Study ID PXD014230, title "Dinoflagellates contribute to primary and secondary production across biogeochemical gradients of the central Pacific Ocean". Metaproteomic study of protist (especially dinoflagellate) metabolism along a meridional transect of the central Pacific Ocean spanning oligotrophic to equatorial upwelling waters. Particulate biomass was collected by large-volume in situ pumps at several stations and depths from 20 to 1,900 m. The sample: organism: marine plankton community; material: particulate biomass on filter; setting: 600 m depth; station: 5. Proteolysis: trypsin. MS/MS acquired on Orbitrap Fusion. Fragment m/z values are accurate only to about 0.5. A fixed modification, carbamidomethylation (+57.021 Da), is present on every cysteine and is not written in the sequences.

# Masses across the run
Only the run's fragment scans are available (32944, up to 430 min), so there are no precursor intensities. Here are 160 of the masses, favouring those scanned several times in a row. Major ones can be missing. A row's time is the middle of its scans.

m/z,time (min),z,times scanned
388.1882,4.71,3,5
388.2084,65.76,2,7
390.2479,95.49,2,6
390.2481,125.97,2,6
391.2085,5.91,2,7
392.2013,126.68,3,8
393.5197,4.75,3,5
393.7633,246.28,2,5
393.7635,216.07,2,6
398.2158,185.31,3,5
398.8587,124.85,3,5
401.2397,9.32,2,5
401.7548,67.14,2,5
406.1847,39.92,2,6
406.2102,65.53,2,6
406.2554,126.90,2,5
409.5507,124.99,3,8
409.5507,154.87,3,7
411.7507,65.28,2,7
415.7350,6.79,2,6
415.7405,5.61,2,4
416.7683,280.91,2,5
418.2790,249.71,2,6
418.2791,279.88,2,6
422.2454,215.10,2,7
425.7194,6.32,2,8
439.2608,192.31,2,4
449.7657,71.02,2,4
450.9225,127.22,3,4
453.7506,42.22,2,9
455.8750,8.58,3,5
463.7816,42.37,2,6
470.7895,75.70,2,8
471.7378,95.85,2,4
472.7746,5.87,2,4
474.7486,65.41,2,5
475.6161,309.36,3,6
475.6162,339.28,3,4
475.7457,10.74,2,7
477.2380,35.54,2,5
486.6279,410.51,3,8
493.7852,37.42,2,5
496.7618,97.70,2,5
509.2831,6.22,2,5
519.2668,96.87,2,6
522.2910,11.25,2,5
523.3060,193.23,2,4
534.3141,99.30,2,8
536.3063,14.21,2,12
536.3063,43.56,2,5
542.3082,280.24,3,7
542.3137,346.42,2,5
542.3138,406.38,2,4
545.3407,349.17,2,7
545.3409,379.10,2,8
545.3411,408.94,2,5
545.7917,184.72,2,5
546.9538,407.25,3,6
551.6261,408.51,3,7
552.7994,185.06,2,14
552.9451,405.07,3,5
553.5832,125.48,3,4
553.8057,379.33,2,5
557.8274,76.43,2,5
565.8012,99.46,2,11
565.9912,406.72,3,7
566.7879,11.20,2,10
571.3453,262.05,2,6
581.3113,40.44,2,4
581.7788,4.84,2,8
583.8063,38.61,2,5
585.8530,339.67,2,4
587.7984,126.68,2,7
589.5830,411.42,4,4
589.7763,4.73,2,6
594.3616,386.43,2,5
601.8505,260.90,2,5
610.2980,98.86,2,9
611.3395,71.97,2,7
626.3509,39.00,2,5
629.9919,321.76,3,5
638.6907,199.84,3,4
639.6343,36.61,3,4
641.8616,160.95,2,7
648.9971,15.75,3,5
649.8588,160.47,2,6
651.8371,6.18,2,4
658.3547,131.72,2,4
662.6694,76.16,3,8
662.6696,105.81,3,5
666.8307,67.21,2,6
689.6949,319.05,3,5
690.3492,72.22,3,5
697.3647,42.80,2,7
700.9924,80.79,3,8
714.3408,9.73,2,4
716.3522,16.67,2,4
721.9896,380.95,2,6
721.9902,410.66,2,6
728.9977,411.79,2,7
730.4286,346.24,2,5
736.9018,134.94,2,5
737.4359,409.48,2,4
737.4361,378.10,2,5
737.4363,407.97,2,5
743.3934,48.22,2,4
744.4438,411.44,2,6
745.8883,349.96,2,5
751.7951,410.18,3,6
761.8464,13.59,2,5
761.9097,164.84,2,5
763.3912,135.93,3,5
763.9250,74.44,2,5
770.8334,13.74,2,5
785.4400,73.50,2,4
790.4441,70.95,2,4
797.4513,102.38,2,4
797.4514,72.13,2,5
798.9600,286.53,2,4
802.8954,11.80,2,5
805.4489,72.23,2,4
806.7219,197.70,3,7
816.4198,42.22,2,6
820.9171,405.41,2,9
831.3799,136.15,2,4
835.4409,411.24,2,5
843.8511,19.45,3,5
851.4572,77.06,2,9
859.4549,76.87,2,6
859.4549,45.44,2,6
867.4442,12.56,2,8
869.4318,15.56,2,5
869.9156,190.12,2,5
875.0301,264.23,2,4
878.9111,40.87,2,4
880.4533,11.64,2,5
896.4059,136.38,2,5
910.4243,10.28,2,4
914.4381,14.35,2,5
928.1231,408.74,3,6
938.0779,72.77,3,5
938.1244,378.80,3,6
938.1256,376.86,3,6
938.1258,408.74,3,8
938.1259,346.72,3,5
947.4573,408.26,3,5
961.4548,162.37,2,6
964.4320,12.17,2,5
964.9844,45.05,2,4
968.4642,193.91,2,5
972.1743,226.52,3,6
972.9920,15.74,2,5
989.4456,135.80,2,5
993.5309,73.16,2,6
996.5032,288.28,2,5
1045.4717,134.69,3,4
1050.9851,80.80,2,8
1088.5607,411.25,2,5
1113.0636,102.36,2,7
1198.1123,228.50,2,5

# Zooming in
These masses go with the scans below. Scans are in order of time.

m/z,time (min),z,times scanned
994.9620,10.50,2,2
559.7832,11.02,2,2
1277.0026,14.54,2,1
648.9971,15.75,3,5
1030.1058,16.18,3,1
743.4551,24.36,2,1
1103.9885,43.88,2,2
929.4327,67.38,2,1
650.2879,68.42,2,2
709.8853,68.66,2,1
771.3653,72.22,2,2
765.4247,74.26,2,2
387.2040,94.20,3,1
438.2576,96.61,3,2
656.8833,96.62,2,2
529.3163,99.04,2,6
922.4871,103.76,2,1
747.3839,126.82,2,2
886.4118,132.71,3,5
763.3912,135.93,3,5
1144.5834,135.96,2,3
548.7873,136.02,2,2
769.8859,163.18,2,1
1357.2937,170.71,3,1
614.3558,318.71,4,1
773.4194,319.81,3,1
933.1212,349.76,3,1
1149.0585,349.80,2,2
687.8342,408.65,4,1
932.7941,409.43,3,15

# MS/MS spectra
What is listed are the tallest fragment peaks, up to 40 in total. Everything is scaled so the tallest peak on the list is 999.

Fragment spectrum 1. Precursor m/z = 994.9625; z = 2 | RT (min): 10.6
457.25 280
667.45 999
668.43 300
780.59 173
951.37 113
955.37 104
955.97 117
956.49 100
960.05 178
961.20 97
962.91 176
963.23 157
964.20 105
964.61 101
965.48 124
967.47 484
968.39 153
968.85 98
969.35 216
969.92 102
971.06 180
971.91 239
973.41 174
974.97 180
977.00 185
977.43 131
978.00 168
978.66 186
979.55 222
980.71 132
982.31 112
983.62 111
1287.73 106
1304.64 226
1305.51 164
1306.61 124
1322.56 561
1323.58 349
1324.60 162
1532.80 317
Peak identities: y4 = 457.25 | y6 = 667.45 | y6 M+1 = 668.43 | y7 = 780.59 | b9 = 951.37 | b12-H2O = 1304.64 | b12 = 1322.56 | b12 M+1 = 1323.58 | b14 = 1532.80
Likeliest peptide: NM(+15.99)VDDSGTDEEIPLPNVK (60%) or anything else (40%)

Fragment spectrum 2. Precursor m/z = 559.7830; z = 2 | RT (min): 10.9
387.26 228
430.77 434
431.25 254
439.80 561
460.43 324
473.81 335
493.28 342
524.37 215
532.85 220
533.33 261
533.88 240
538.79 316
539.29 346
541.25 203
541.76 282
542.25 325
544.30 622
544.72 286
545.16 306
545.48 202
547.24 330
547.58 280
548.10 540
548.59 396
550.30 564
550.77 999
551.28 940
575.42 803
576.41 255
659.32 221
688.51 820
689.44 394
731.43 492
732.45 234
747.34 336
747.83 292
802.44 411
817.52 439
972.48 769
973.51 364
Peak identities: b4 = 431.25 | y4 = 460.43 | y8^2 = 473.81 | b5 = 544.30 | precursor-H2O^2 = 550.77 | y5 = 575.42 | y5 M+1 = 576.41 | b6 = 659.32 | y6 = 688.51 | y6 M+1 = 689.44 | y7 = 817.52 | b9 = 972.48 | b9 M+1 = 973.51
Likeliest peptide: GDEELDSLIK (50%) or GDEELDTLVK (45%)
Different peptides fit this precursor.

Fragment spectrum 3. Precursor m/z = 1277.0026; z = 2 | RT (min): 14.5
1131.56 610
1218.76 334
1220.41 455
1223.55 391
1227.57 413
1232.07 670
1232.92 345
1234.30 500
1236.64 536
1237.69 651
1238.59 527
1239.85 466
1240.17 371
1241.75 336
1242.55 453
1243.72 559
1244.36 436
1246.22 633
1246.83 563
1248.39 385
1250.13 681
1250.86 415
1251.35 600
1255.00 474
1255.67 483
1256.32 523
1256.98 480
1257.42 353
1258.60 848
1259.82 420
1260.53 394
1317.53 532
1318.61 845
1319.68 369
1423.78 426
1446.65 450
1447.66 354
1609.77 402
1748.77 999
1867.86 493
Peak identities: y10 = 1131.56 | b11 = 1236.64 | y11 = 1260.53 | y12 = 1317.53 | y13 = 1446.65 | y13 M+1 = 1447.66
Likeliest peptide: DYEEVGIETAEGEGEEEGYGDEF (60%) or anything else (40%)

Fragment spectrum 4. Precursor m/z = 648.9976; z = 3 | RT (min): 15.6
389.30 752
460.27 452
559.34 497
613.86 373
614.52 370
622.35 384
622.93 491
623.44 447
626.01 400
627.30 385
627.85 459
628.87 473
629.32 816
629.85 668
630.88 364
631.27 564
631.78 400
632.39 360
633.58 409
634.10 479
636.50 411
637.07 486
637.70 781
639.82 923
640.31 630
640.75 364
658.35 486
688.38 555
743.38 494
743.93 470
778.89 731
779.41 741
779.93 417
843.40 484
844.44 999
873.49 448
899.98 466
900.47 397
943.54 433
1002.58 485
Peak identities: y3 = 389.30 | y4 = 460.27 | y5 or b5 = 559.34 | b12^2 = 629.32 | b6 = 658.35 | y6 = 688.38 | b14^2 = 743.38 | b15^2 = 778.89 | b16^2 = 843.40 | b8 = 844.44 | y8 = 873.49 | b17^2 = 899.98 | b9 = 943.54 | y9 = 1002.58
Likeliest peptide: TQDTLVDAVENAEVAEIK (90%)

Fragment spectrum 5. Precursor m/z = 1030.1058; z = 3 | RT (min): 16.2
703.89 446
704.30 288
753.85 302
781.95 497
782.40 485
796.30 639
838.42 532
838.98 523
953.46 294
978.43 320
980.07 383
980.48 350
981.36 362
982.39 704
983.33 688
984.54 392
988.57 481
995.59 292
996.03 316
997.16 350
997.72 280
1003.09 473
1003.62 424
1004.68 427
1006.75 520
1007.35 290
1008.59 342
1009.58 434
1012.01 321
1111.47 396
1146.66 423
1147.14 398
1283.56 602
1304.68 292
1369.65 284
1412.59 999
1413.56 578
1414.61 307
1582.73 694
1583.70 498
Peak identities: b12^2 = 703.89 | b14^2 = 781.95 | y7 = 796.30 | b15^2 = 838.42 | b17^2 = 953.46 | y9 = 982.39 | y10 = 1111.47 | b21^2 = 1146.66 | y12 = 1283.56 | y13 = 1412.59 | y13 M+1 = 1413.56 | y15 = 1582.73 | y15 M+1 = 1583.70
Likeliest peptide: EDLAALEKDYEEVGIETAEGEGEEEDM(+15.99)A with an M+1 precursor (70%) or EDLAALEKDYEEVGIETAEGEGEEEGM(+15.99)E with an M+1 precursor (20%)
Different peptides fit this precursor.

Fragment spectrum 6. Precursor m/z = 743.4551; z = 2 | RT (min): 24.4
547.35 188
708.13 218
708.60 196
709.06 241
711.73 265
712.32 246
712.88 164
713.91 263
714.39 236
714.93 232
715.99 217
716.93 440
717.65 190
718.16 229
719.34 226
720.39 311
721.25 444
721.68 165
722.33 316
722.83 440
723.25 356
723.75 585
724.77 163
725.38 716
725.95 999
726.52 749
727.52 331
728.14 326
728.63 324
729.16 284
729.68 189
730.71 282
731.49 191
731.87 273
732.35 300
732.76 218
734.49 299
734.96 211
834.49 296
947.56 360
Peak identities: y5 = 547.35 | precursor-H2O^2 = 734.49 | y8 = 834.49 | y9 = 947.56
Likeliest peptide: LIAQIISSLTASLR (60%) or anything else (40%)

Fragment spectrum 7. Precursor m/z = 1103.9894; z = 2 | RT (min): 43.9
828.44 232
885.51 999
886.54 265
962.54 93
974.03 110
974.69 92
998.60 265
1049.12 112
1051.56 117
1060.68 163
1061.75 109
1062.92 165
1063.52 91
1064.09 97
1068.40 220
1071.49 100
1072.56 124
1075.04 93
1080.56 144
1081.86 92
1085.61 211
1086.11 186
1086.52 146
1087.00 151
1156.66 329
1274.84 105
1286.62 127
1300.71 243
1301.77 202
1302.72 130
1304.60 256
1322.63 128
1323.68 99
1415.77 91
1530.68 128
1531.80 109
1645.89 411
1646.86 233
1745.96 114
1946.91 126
Peak identities: y6 = 828.44 | y7 = 885.51 | y7 M+1 = 886.54 | y18^2 = 974.03 | y8 = 998.60 | b10 = 1051.56 | y10 = 1156.66 | y12 = 1300.71 | y12 M+1 = 1301.77 | b13-H2O = 1304.60 | b13 = 1322.63 | b13 M+1 = 1323.68 | y13 = 1415.77 | y14 = 1530.68 | y14 M+1 = 1531.80 | y15 = 1645.89 | y15 M+1 = 1646.86 | y18 = 1946.91
Likeliest peptide: M(+15.99)ISDVDDDGSGTIGYEEFLK (90%)

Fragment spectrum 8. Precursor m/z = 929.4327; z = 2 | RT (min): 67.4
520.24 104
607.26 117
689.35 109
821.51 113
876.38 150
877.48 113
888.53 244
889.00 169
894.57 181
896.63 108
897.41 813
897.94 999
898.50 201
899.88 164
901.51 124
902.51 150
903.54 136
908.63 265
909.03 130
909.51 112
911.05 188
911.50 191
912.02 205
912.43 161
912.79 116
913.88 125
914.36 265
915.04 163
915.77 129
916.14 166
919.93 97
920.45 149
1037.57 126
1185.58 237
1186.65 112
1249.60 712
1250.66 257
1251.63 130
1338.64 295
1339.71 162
Peak identities: y4 = 520.24 | y5 = 607.26 | b6-NH3 or y12^2 = 689.35 | y7 or b7 = 821.51 | y8 = 908.63 | precursor-H2O^2 = 920.45 | y9 or b9 = 1037.57 | y11 = 1249.60 | y11 M+1 = 1250.66 | b12 = 1338.64 | b12 M+1 = 1339.71
Likeliest peptide: FFADKPDESTLSPEM(+15.99)K (90%)

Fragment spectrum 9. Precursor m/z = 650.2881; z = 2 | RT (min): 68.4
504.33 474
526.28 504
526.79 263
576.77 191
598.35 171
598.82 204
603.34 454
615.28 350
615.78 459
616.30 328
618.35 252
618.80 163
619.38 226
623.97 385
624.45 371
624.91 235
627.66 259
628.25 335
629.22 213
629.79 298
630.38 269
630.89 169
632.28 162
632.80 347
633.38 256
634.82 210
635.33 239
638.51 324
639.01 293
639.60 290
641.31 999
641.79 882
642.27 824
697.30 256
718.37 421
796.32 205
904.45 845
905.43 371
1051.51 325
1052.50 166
Peak identities: y5 = 504.33 | y9^2 = 526.28 | y10^2 = 576.77 | y6 = 603.34 | precursor-H2O^2 = 641.31 | b5 = 697.30 | y7 = 718.37 | b6 = 796.32 | y8 = 904.45 | y8 M+1 = 905.43 | y9 = 1051.51 | y9 M+1 = 1052.50
Likeliest peptide: FTM(+15.99)WDVGGQDK (99%)

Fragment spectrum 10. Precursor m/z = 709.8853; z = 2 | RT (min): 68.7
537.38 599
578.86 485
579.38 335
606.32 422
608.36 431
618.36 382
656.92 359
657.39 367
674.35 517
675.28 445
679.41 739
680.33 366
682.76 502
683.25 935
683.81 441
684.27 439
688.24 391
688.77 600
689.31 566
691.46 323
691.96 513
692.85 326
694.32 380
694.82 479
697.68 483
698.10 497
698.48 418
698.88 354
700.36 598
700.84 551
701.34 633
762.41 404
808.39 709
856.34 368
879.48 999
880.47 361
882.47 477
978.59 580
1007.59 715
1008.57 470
Peak identities: y4 = 537.38 | y5 = 608.36 | y6 = 679.41 | y6 M+1 = 680.33 | precursor-H2O^2 = 700.84 | y7 = 808.39 | y8 = 879.48 | y8 M+1 = 880.47 | b9 = 882.47 | y9 = 1007.59 | y9 M+1 = 1008.57
Likeliest peptide: LAVQQAEAAYNIK (99%)

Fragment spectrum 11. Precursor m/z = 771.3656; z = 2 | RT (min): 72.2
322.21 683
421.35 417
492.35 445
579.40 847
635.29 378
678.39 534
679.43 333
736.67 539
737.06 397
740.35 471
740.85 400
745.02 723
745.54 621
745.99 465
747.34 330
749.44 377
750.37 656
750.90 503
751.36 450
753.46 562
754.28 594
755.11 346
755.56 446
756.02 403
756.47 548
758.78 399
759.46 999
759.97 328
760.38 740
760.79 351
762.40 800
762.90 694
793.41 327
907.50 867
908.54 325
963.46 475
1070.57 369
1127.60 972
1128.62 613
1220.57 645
Peak identities: y2 = 322.21 | y3 = 421.35 | y4 = 492.35 | y5 = 579.40 | b6 = 635.29 | y6 = 678.39 | b7 = 749.44 | precursor-H2O^2 = 762.40 | y7 = 793.41 | y8 = 907.50 | y8 M+1 = 908.54 | b9 = 963.46 | y9 = 1070.57 | y10 = 1127.60 | y10 M+1 = 1128.62 | b12 = 1220.57
Likeliest peptide: ADVEGYNDVSAVFR (99%)

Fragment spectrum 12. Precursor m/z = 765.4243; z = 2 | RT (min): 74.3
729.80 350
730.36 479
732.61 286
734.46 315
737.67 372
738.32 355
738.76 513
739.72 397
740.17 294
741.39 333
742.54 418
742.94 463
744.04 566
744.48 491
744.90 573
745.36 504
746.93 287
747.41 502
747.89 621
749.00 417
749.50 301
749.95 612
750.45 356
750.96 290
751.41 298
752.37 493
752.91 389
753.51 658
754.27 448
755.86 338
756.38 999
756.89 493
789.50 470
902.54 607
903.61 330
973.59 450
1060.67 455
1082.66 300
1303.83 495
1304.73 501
Peak identities: b7 = 741.39 | precursor-H2O^2 = 756.38 | y7 = 789.50 | y8 = 902.54 | y8 M+1 = 903.61 | y9 = 973.59 | y10 = 1060.67 | b10 = 1082.66 | y12 = 1303.83 | y12 M+1 = 1304.73
Likeliest peptide: LIDQSALEIVETAK (90%)

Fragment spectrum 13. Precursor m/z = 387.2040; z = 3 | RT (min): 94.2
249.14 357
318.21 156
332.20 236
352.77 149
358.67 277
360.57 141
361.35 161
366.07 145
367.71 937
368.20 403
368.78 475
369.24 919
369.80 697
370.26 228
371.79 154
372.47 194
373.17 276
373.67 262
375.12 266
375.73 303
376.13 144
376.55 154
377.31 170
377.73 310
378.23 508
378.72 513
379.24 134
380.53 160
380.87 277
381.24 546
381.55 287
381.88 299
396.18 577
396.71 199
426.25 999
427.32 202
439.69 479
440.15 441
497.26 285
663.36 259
Peak identities: y5^2 = 249.14 | b6^2 = 332.20 | b7^2 = 367.71 | y3 = 369.24 | precursor-H2O^3 = 381.24 | b8^2 = 396.18 | y4 = 426.25 | y4 M+1 = 427.32 | y5 = 497.26 | b6 = 663.36
Likeliest peptide: LVPDHTAGGHR (90%)

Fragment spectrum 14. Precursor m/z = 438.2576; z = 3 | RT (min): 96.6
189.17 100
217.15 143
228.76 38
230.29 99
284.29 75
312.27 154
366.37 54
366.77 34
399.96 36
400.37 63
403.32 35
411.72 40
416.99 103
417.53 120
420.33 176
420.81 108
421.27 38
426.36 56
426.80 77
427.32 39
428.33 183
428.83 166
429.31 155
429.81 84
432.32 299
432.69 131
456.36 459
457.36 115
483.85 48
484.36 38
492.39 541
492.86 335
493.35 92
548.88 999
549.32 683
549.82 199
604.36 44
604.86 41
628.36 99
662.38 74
Peak identities: a2 = 189.17 | b2 = 217.15 | y4^2 = 228.76 | b3-H2O = 312.27 | y7^2 = 399.96 | y8^2 = 428.33 | precursor-H2O^3 = 432.32 | y4 = 456.36 | y4 M+1 = 457.36 | y9^2 = 492.39 | y10^2 = 548.88 | b6 = 628.36
Likeliest peptide: ESIQGITKPAIR (99%)

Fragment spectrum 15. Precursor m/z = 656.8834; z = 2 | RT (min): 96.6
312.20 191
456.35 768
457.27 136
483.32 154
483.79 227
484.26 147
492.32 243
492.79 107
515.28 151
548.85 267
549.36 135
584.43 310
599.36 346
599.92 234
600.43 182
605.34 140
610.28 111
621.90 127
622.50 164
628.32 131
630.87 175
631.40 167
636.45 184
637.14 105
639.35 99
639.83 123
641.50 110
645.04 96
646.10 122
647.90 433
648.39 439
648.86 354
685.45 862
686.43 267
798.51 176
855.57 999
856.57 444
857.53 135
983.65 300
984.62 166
Same neutral mass as scan 14, in a different charge state and at about the same time. Shared peaks include scan 14's b6, y4, y9^2 and y10^2.
Peak identities: b3-H2O = 312.20 | y4 = 456.35 | y4 M+1 = 457.27 | y9^2 = 492.32 | b5 = 515.28 | y10^2 = 548.85 | y5 = 584.43 | b6-H2O = 610.28 | b6 = 628.32 | precursor-H2O^2 = 647.90 | y6 = 685.45 | y6 M+1 = 686.43 | y7 = 798.51 | y8 = 855.57 | y8 M+1 = 856.57 | y9 = 983.65 | y9 M+1 = 984.62
Likeliest peptide: ESIQGITKPAIR (99%)

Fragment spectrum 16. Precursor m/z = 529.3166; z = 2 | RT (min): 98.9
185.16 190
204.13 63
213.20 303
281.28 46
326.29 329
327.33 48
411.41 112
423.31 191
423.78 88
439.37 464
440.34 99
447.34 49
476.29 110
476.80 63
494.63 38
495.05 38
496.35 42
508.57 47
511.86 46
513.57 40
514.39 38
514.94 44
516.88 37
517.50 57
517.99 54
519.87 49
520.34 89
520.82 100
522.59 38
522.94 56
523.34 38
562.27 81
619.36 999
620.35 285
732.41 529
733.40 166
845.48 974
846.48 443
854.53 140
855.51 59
Peak identities: a2 = 185.16 | y2 = 204.13 | b2 = 213.20 | b3 = 326.29 | a4 = 411.41 | y9^2 = 423.31 | b4 = 439.37 | b4 M+1 = 440.34 | y5 = 447.34 | b5 = 496.35 | precursor-H2O^2 = 520.34 | y6 = 562.27 | y7 = 619.36 | y7 M+1 = 620.35 | y8 = 732.41 | y8 M+1 = 733.40 | y9 = 845.48 | y9 M+1 = 846.48 | b9 = 854.53 | b9 M+1 = 855.51
Likeliest peptide: VIILGDSGVGK (30%) or VIIIGDSGVGK (30%) or anything else (40%)
I/L variants: identical fragment masses.

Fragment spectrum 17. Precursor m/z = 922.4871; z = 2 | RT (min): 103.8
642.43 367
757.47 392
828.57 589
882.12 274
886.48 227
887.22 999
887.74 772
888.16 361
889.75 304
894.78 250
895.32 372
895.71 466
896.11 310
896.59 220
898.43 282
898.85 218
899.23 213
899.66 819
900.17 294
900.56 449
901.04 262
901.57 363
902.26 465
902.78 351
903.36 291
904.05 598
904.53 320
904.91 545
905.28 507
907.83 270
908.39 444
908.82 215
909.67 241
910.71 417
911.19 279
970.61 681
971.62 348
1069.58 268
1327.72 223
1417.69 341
Peak identities: y6 = 642.43 | y7 = 757.47 | y8 = 828.57 | y9 = 899.66 | y10 = 970.61 | y10 M+1 = 971.62 | b12-H2O = 1069.58 | y13 = 1327.72
Likeliest peptide: TGGTSIEDIAAADPTAIIK (90%)

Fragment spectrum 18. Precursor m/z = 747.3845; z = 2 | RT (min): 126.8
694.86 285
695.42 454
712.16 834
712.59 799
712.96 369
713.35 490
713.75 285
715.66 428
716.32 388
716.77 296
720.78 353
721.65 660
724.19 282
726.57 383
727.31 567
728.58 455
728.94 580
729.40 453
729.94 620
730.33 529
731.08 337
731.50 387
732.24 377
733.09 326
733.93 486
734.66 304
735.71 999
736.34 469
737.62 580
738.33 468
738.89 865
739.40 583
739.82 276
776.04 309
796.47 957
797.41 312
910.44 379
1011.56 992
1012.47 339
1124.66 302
Peak identities: y13^2 = 712.16 | precursor-H2O^2 = 738.33 | y7 = 796.47 | y7 M+1 = 797.41 | y8 = 910.44 | y9 = 1011.56 | y9 M+1 = 1012.47 | y10 = 1124.66
Likeliest peptide: AINALTNPSTNSYK (45%) or ALNAITNPSTNSYK (45%)
I/L variants: identical fragment masses.

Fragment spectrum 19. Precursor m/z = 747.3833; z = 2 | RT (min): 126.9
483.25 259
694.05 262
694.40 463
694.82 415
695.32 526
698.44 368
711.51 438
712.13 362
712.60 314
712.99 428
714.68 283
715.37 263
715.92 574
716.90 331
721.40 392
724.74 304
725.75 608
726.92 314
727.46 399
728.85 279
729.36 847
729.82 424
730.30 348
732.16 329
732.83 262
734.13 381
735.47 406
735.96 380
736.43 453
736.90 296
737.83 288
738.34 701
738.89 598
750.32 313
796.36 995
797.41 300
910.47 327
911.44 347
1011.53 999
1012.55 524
Peak identities: b5 = 483.25 | b7 = 698.44 | y13^2 = 712.13 | precursor-H2O^2 = 738.34 | y7 = 796.36 | y7 M+1 = 797.41 | y8 = 910.47 | y9 = 1011.53 | y9 M+1 = 1012.55
Likeliest peptide: AINALTNPSTNSYK (45%) or ALNAITNPSTNSYK (45%)
I/L variants: identical fragment masses.

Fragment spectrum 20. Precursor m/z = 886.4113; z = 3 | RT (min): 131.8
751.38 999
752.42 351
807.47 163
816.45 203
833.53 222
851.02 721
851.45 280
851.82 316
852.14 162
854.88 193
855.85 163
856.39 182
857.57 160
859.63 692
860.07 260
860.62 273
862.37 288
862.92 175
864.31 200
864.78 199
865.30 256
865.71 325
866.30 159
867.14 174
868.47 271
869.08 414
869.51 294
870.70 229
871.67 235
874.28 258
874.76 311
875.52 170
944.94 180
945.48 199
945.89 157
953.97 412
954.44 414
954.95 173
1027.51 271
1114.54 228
Peak identities: y7 = 751.38 | y7 M+1 = 752.42 | y16^2 = 865.71 | b17^2 = 954.44 | y9 = 1027.51 | y10 = 1114.54
Likeliest peptide: AYHEQLSVAEITNSSFEPASM(+15.99)MAK (30%) or AYHEQLSVAEITNSSFEPASMM(+15.99)AK (25%) or anything else (45%)
Localization is not certain.

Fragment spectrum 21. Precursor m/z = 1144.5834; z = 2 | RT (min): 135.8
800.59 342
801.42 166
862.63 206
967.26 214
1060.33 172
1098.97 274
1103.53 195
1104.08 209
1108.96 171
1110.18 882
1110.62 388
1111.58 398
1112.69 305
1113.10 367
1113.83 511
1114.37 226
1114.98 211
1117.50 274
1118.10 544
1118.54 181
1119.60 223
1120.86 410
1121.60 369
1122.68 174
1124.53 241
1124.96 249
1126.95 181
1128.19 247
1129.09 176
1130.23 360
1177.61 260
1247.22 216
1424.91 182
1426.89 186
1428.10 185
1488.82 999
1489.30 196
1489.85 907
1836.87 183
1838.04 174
Peak identities: b8 = 800.59 | b8 M+1 = 801.42 | y7 = 862.63 | b11 = 1111.58 | b11 M+1 = 1112.69 | y10 = 1177.61 | b14 = 1426.89 | y13 = 1488.82 | y16 = 1836.87 | y16 M+1 = 1838.04
Likeliest peptide: IPAAVGYQPTLAEDLGM(+15.99)LQER (60%) or anything else (40%)

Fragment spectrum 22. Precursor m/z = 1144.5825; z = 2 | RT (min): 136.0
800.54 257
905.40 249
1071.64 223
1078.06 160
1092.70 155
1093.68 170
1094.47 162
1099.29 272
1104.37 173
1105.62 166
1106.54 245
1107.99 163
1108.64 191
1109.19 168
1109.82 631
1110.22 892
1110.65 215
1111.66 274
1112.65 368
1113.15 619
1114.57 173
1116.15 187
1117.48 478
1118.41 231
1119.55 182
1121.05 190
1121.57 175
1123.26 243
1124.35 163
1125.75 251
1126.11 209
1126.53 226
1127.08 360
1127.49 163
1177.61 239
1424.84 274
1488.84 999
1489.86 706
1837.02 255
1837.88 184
Peak identities: b8 = 800.54 | b11-H2O = 1093.68 | y9 = 1106.54 | b11 = 1111.66 | y10 = 1177.61 | y13 = 1488.84 | y13 M+1 = 1489.86 | y16 = 1837.02 | y16 M+1 = 1837.88
Likeliest peptide: IPAAVGYQPTLAEDLGM(+15.99)LQER (60%) or anything else (40%)

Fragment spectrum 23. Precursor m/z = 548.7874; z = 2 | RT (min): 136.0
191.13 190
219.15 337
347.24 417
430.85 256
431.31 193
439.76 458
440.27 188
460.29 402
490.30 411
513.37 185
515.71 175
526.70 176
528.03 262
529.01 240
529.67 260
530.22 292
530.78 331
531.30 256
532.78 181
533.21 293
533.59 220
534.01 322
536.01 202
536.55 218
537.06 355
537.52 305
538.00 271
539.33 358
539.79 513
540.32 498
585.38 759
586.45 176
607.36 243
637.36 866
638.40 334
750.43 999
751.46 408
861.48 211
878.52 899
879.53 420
Peak identities: a2 = 191.13 | b2 = 219.15 | b3 = 347.24 | y7-H2O^2 = 430.85 | y7^2 = 439.76 | b4 = 460.29 | y4 = 490.30 | y8^2 = 513.37 | precursor-H2O^2 = 539.79 | b5 = 607.36 | y5 = 637.36 | y5 M+1 = 638.40 | y6 = 750.43 | y6 M+1 = 751.46 | y7-NH3 = 861.48 | y7 = 878.52 | y7 M+1 = 879.53
Likeliest peptide: AFQLFDLDK (99%)

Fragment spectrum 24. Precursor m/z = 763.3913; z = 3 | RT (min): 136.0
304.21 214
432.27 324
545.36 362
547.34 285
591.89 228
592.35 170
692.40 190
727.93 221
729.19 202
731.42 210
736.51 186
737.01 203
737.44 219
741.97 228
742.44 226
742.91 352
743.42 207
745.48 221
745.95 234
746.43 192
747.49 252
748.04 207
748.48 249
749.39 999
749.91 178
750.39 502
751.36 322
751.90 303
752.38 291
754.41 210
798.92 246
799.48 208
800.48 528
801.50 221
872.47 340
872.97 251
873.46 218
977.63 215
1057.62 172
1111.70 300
Peak identities: y2 = 304.21 | y3 = 432.27 | y4 = 545.36 | b11-H2O^2 = 547.34 | b12^2 = 591.89 | y5 = 692.40 | y6-H2O = 731.42 | y6 = 749.39 | b16^2 = 798.92 | b8 = 800.48 | b8 M+1 = 801.50 | b17^2 = 872.47 | y8 = 977.63 | b20^2 = 1057.62 | b11 = 1111.70
Likeliest peptide: IPAAVGYQPTLAEDLGM(+15.99)LQER (90%)

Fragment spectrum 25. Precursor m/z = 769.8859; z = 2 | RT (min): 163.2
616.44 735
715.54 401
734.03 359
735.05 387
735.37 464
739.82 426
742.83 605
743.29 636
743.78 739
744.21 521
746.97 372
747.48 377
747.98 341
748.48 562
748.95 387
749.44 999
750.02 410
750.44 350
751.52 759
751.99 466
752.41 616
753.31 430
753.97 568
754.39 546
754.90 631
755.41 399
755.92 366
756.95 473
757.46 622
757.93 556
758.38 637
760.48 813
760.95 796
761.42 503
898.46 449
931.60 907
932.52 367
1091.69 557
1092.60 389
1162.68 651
Peak identities: y6 = 616.44 | y7 = 715.54 | precursor-H2O^2 = 760.95 | y9 = 931.60 | y9 M+1 = 932.52 | y10 = 1091.69 | y10 M+1 = 1092.60 | y11 = 1162.68
Likeliest peptide: FTQACSEVSALLGR (90%)

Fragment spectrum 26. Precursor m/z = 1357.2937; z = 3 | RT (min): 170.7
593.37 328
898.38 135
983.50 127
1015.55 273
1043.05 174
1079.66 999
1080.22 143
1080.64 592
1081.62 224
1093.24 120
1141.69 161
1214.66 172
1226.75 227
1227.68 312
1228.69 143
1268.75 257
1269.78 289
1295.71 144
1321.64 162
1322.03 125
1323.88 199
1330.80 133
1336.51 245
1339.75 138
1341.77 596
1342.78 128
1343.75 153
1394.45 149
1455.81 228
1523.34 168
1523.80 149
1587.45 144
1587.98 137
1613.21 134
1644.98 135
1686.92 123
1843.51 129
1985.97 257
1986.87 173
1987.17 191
Peak identities: y5 = 593.37 | b9 = 898.38 | y19^2 = 1043.05 | y9 = 1079.66 | y10 = 1226.75 | b12 = 1268.75 | y11 = 1341.77 | y11 M+1 = 1342.78 | y30^2 = 1686.92 | b18 = 1985.97 | b18 M+1 = 1986.87
Likeliest peptide: SLGQNPTEAELQDM(+15.99)INEVDADGNGTIDFPEFLSLM(+15.99)AR (90%)

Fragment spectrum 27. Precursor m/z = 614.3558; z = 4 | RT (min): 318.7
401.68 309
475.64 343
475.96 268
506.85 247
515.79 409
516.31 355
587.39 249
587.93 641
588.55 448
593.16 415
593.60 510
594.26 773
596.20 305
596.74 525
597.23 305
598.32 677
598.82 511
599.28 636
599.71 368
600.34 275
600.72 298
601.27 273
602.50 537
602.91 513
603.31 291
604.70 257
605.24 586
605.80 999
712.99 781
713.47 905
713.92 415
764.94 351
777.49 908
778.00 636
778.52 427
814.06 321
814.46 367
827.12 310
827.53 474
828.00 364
Peak identities: none
Likeliest peptide: unassigned

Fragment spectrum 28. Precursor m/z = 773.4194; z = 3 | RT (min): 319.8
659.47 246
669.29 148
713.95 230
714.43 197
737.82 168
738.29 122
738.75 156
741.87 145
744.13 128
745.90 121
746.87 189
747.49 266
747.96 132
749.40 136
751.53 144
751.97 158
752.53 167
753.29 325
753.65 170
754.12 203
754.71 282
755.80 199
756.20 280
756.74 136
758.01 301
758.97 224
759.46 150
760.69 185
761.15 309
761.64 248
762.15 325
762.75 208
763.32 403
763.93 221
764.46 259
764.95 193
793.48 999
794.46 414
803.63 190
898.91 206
Peak identities: b6 = 659.47 | b16^2 = 763.32 | y8 = 793.48 | y8 M+1 = 794.46
Likeliest peptide: VIDALFPVTLGGTAAVPGAFGCGK (35%) or anything else (65%)

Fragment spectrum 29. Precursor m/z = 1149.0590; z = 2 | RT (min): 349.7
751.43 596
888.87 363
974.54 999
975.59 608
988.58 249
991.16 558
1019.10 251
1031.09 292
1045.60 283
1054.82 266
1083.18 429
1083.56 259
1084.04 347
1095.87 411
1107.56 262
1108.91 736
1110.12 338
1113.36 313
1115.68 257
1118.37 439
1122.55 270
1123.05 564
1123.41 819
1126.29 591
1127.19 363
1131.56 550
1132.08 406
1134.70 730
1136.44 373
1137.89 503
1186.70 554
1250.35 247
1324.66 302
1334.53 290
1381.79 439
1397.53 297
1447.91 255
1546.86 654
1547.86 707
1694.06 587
Peak identities: y8 = 751.43 | b9 = 974.54 | b9 M+1 = 975.59 | b19^2 = 1019.10 | b20-H2O^2 = 1045.60 | b20^2 or b10-NH3 = 1054.82 | b21^2 = 1083.18 | b11 = 1186.70 | b13 = 1447.91 | b14 = 1546.86 | b14 M+1 = 1547.86 | b15 = 1694.06
Likeliest peptide: AGPFGQLFRPDNFVFGQTGAGN (90%)

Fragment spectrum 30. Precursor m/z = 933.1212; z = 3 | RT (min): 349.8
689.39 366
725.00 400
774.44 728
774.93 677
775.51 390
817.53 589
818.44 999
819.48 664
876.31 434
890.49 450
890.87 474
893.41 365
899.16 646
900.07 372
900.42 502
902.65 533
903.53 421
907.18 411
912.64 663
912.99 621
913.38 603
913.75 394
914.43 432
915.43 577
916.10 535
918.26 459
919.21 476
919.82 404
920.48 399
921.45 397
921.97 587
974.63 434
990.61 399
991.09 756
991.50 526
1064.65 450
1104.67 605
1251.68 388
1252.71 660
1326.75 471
Peak identities: y6 = 689.39 | y8 = 817.53 | b8 = 818.44 | b8 M+1 = 819.48 | b16^2 = 876.31 | y17^2 = 912.64 | y9 = 918.26 | b9 = 974.63 | y18^2 = 990.61 | y11 = 1104.67 | y12 = 1251.68
Likeliest peptide: AGPFGQLFRPDNFVFGQ(+0.98)TGAGNNWAK (35%) or AGPFGQLFRPDN(+0.98)FVFGQTGAGNNWAK (30%) or anything else (35%)
Localization is not certain.

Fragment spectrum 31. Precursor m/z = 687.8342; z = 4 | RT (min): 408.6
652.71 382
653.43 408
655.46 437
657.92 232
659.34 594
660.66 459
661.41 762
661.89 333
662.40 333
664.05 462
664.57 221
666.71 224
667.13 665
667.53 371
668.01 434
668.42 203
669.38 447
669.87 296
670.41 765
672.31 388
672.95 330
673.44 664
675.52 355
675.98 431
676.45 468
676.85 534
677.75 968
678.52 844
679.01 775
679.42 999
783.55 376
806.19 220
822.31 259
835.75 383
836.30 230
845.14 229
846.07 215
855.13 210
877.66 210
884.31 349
Peak identities: none
Likeliest peptide: unknown

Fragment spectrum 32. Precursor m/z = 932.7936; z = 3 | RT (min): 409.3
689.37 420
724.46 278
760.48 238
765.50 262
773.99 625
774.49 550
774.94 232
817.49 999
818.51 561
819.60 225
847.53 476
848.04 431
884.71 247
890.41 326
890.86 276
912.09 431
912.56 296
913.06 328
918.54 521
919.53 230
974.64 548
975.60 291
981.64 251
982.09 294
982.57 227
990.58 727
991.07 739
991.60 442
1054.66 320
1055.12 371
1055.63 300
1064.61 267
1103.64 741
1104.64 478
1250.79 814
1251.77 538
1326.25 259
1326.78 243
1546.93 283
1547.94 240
Against scan 29, this peptide measures about 499.26 Da heavier. The peaks in common include scan 29's b9 and b14. Moved by the same mass: that scan's y8 to 1250.79 (y12 here).
Peak identities: y6 = 689.37 | b13^2 = 724.46 | y7 = 760.48 | b14^2 = 773.99 | y8 = 817.49 | b15^2 = 847.53 | y24^3 = 890.41 | y17^2 = 912.09 | y9 = 918.54 | y9 M+1 = 919.53 | b9 = 974.64 | b9 M+1 = 975.60 | y11 = 1103.64 | y11 M+1 = 1104.64 | y12 = 1250.79 | y12 M+1 = 1251.77 | b14 = 1546.93 | b14 M+1 = 1547.94
Likeliest peptide: AGPFGQLFRPDNFVFGQTGAGNNWAK (90%)

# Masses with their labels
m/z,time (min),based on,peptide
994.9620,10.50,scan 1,NM(+15.99)VDDSGTDEEIPLPNVK (uncertain)
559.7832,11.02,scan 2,GDEELDSLIK (uncertain)
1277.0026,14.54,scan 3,DYEEVGIETAEGEGEEEGYGDEF (uncertain)
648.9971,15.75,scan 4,TQDTLVDAVENAEVAEIK
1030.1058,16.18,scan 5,EDLAALEKDYEEVGIETAEGEGEEEDM(+15.99)A with an M+1 precursor (uncertain)
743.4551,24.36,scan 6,LIAQIISSLTASLR (uncertain)
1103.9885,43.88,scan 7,M(+15.99)ISDVDDDGSGTIGYEEFLK
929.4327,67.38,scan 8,FFADKPDESTLSPEM(+15.99)K
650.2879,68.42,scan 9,FTM(+15.99)WDVGGQDK
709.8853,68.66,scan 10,LAVQQAEAAYNIK
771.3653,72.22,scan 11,ADVEGYNDVSAVFR
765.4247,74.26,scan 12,LIDQSALEIVETAK
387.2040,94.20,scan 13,LVPDHTAGGHR
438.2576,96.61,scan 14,ESIQGITKPAIR
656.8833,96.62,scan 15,ESIQGITKPAIR
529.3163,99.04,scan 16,VIILGDSGVGK (only a guess)
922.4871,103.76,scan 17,TGGTSIEDIAAADPTAIIK
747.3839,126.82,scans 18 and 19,AINALTNPSTNSYK (I or L uncertain)
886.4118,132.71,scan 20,AYHEQLSVAEITNSSFEPASM(+15.99)MAK (only a guess)
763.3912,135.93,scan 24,IPAAVGYQPTLAEDLGM(+15.99)LQER
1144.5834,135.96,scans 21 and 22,IPAAVGYQPTLAEDLGM(+15.99)LQER (uncertain)
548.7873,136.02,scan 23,AFQLFDLDK
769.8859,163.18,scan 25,FTQACSEVSALLGR
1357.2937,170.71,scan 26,SLGQNPTEAELQDM(+15.99)INEVDADGNGTIDFPEFLSLM(+15.99)AR
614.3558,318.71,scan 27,not assigned
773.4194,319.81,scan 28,VIDALFPVTLGGTAAVPGAFGCGK (only a guess)
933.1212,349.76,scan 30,AGPFGQLFRPDNFVFGQ(+0.98)TGAGNNWAK (only a guess)
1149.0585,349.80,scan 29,AGPFGQLFRPDNFVFGQTGAGN
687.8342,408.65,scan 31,not assigned
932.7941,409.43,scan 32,AGPFGQLFRPDNFVFGQTGAGNNWAK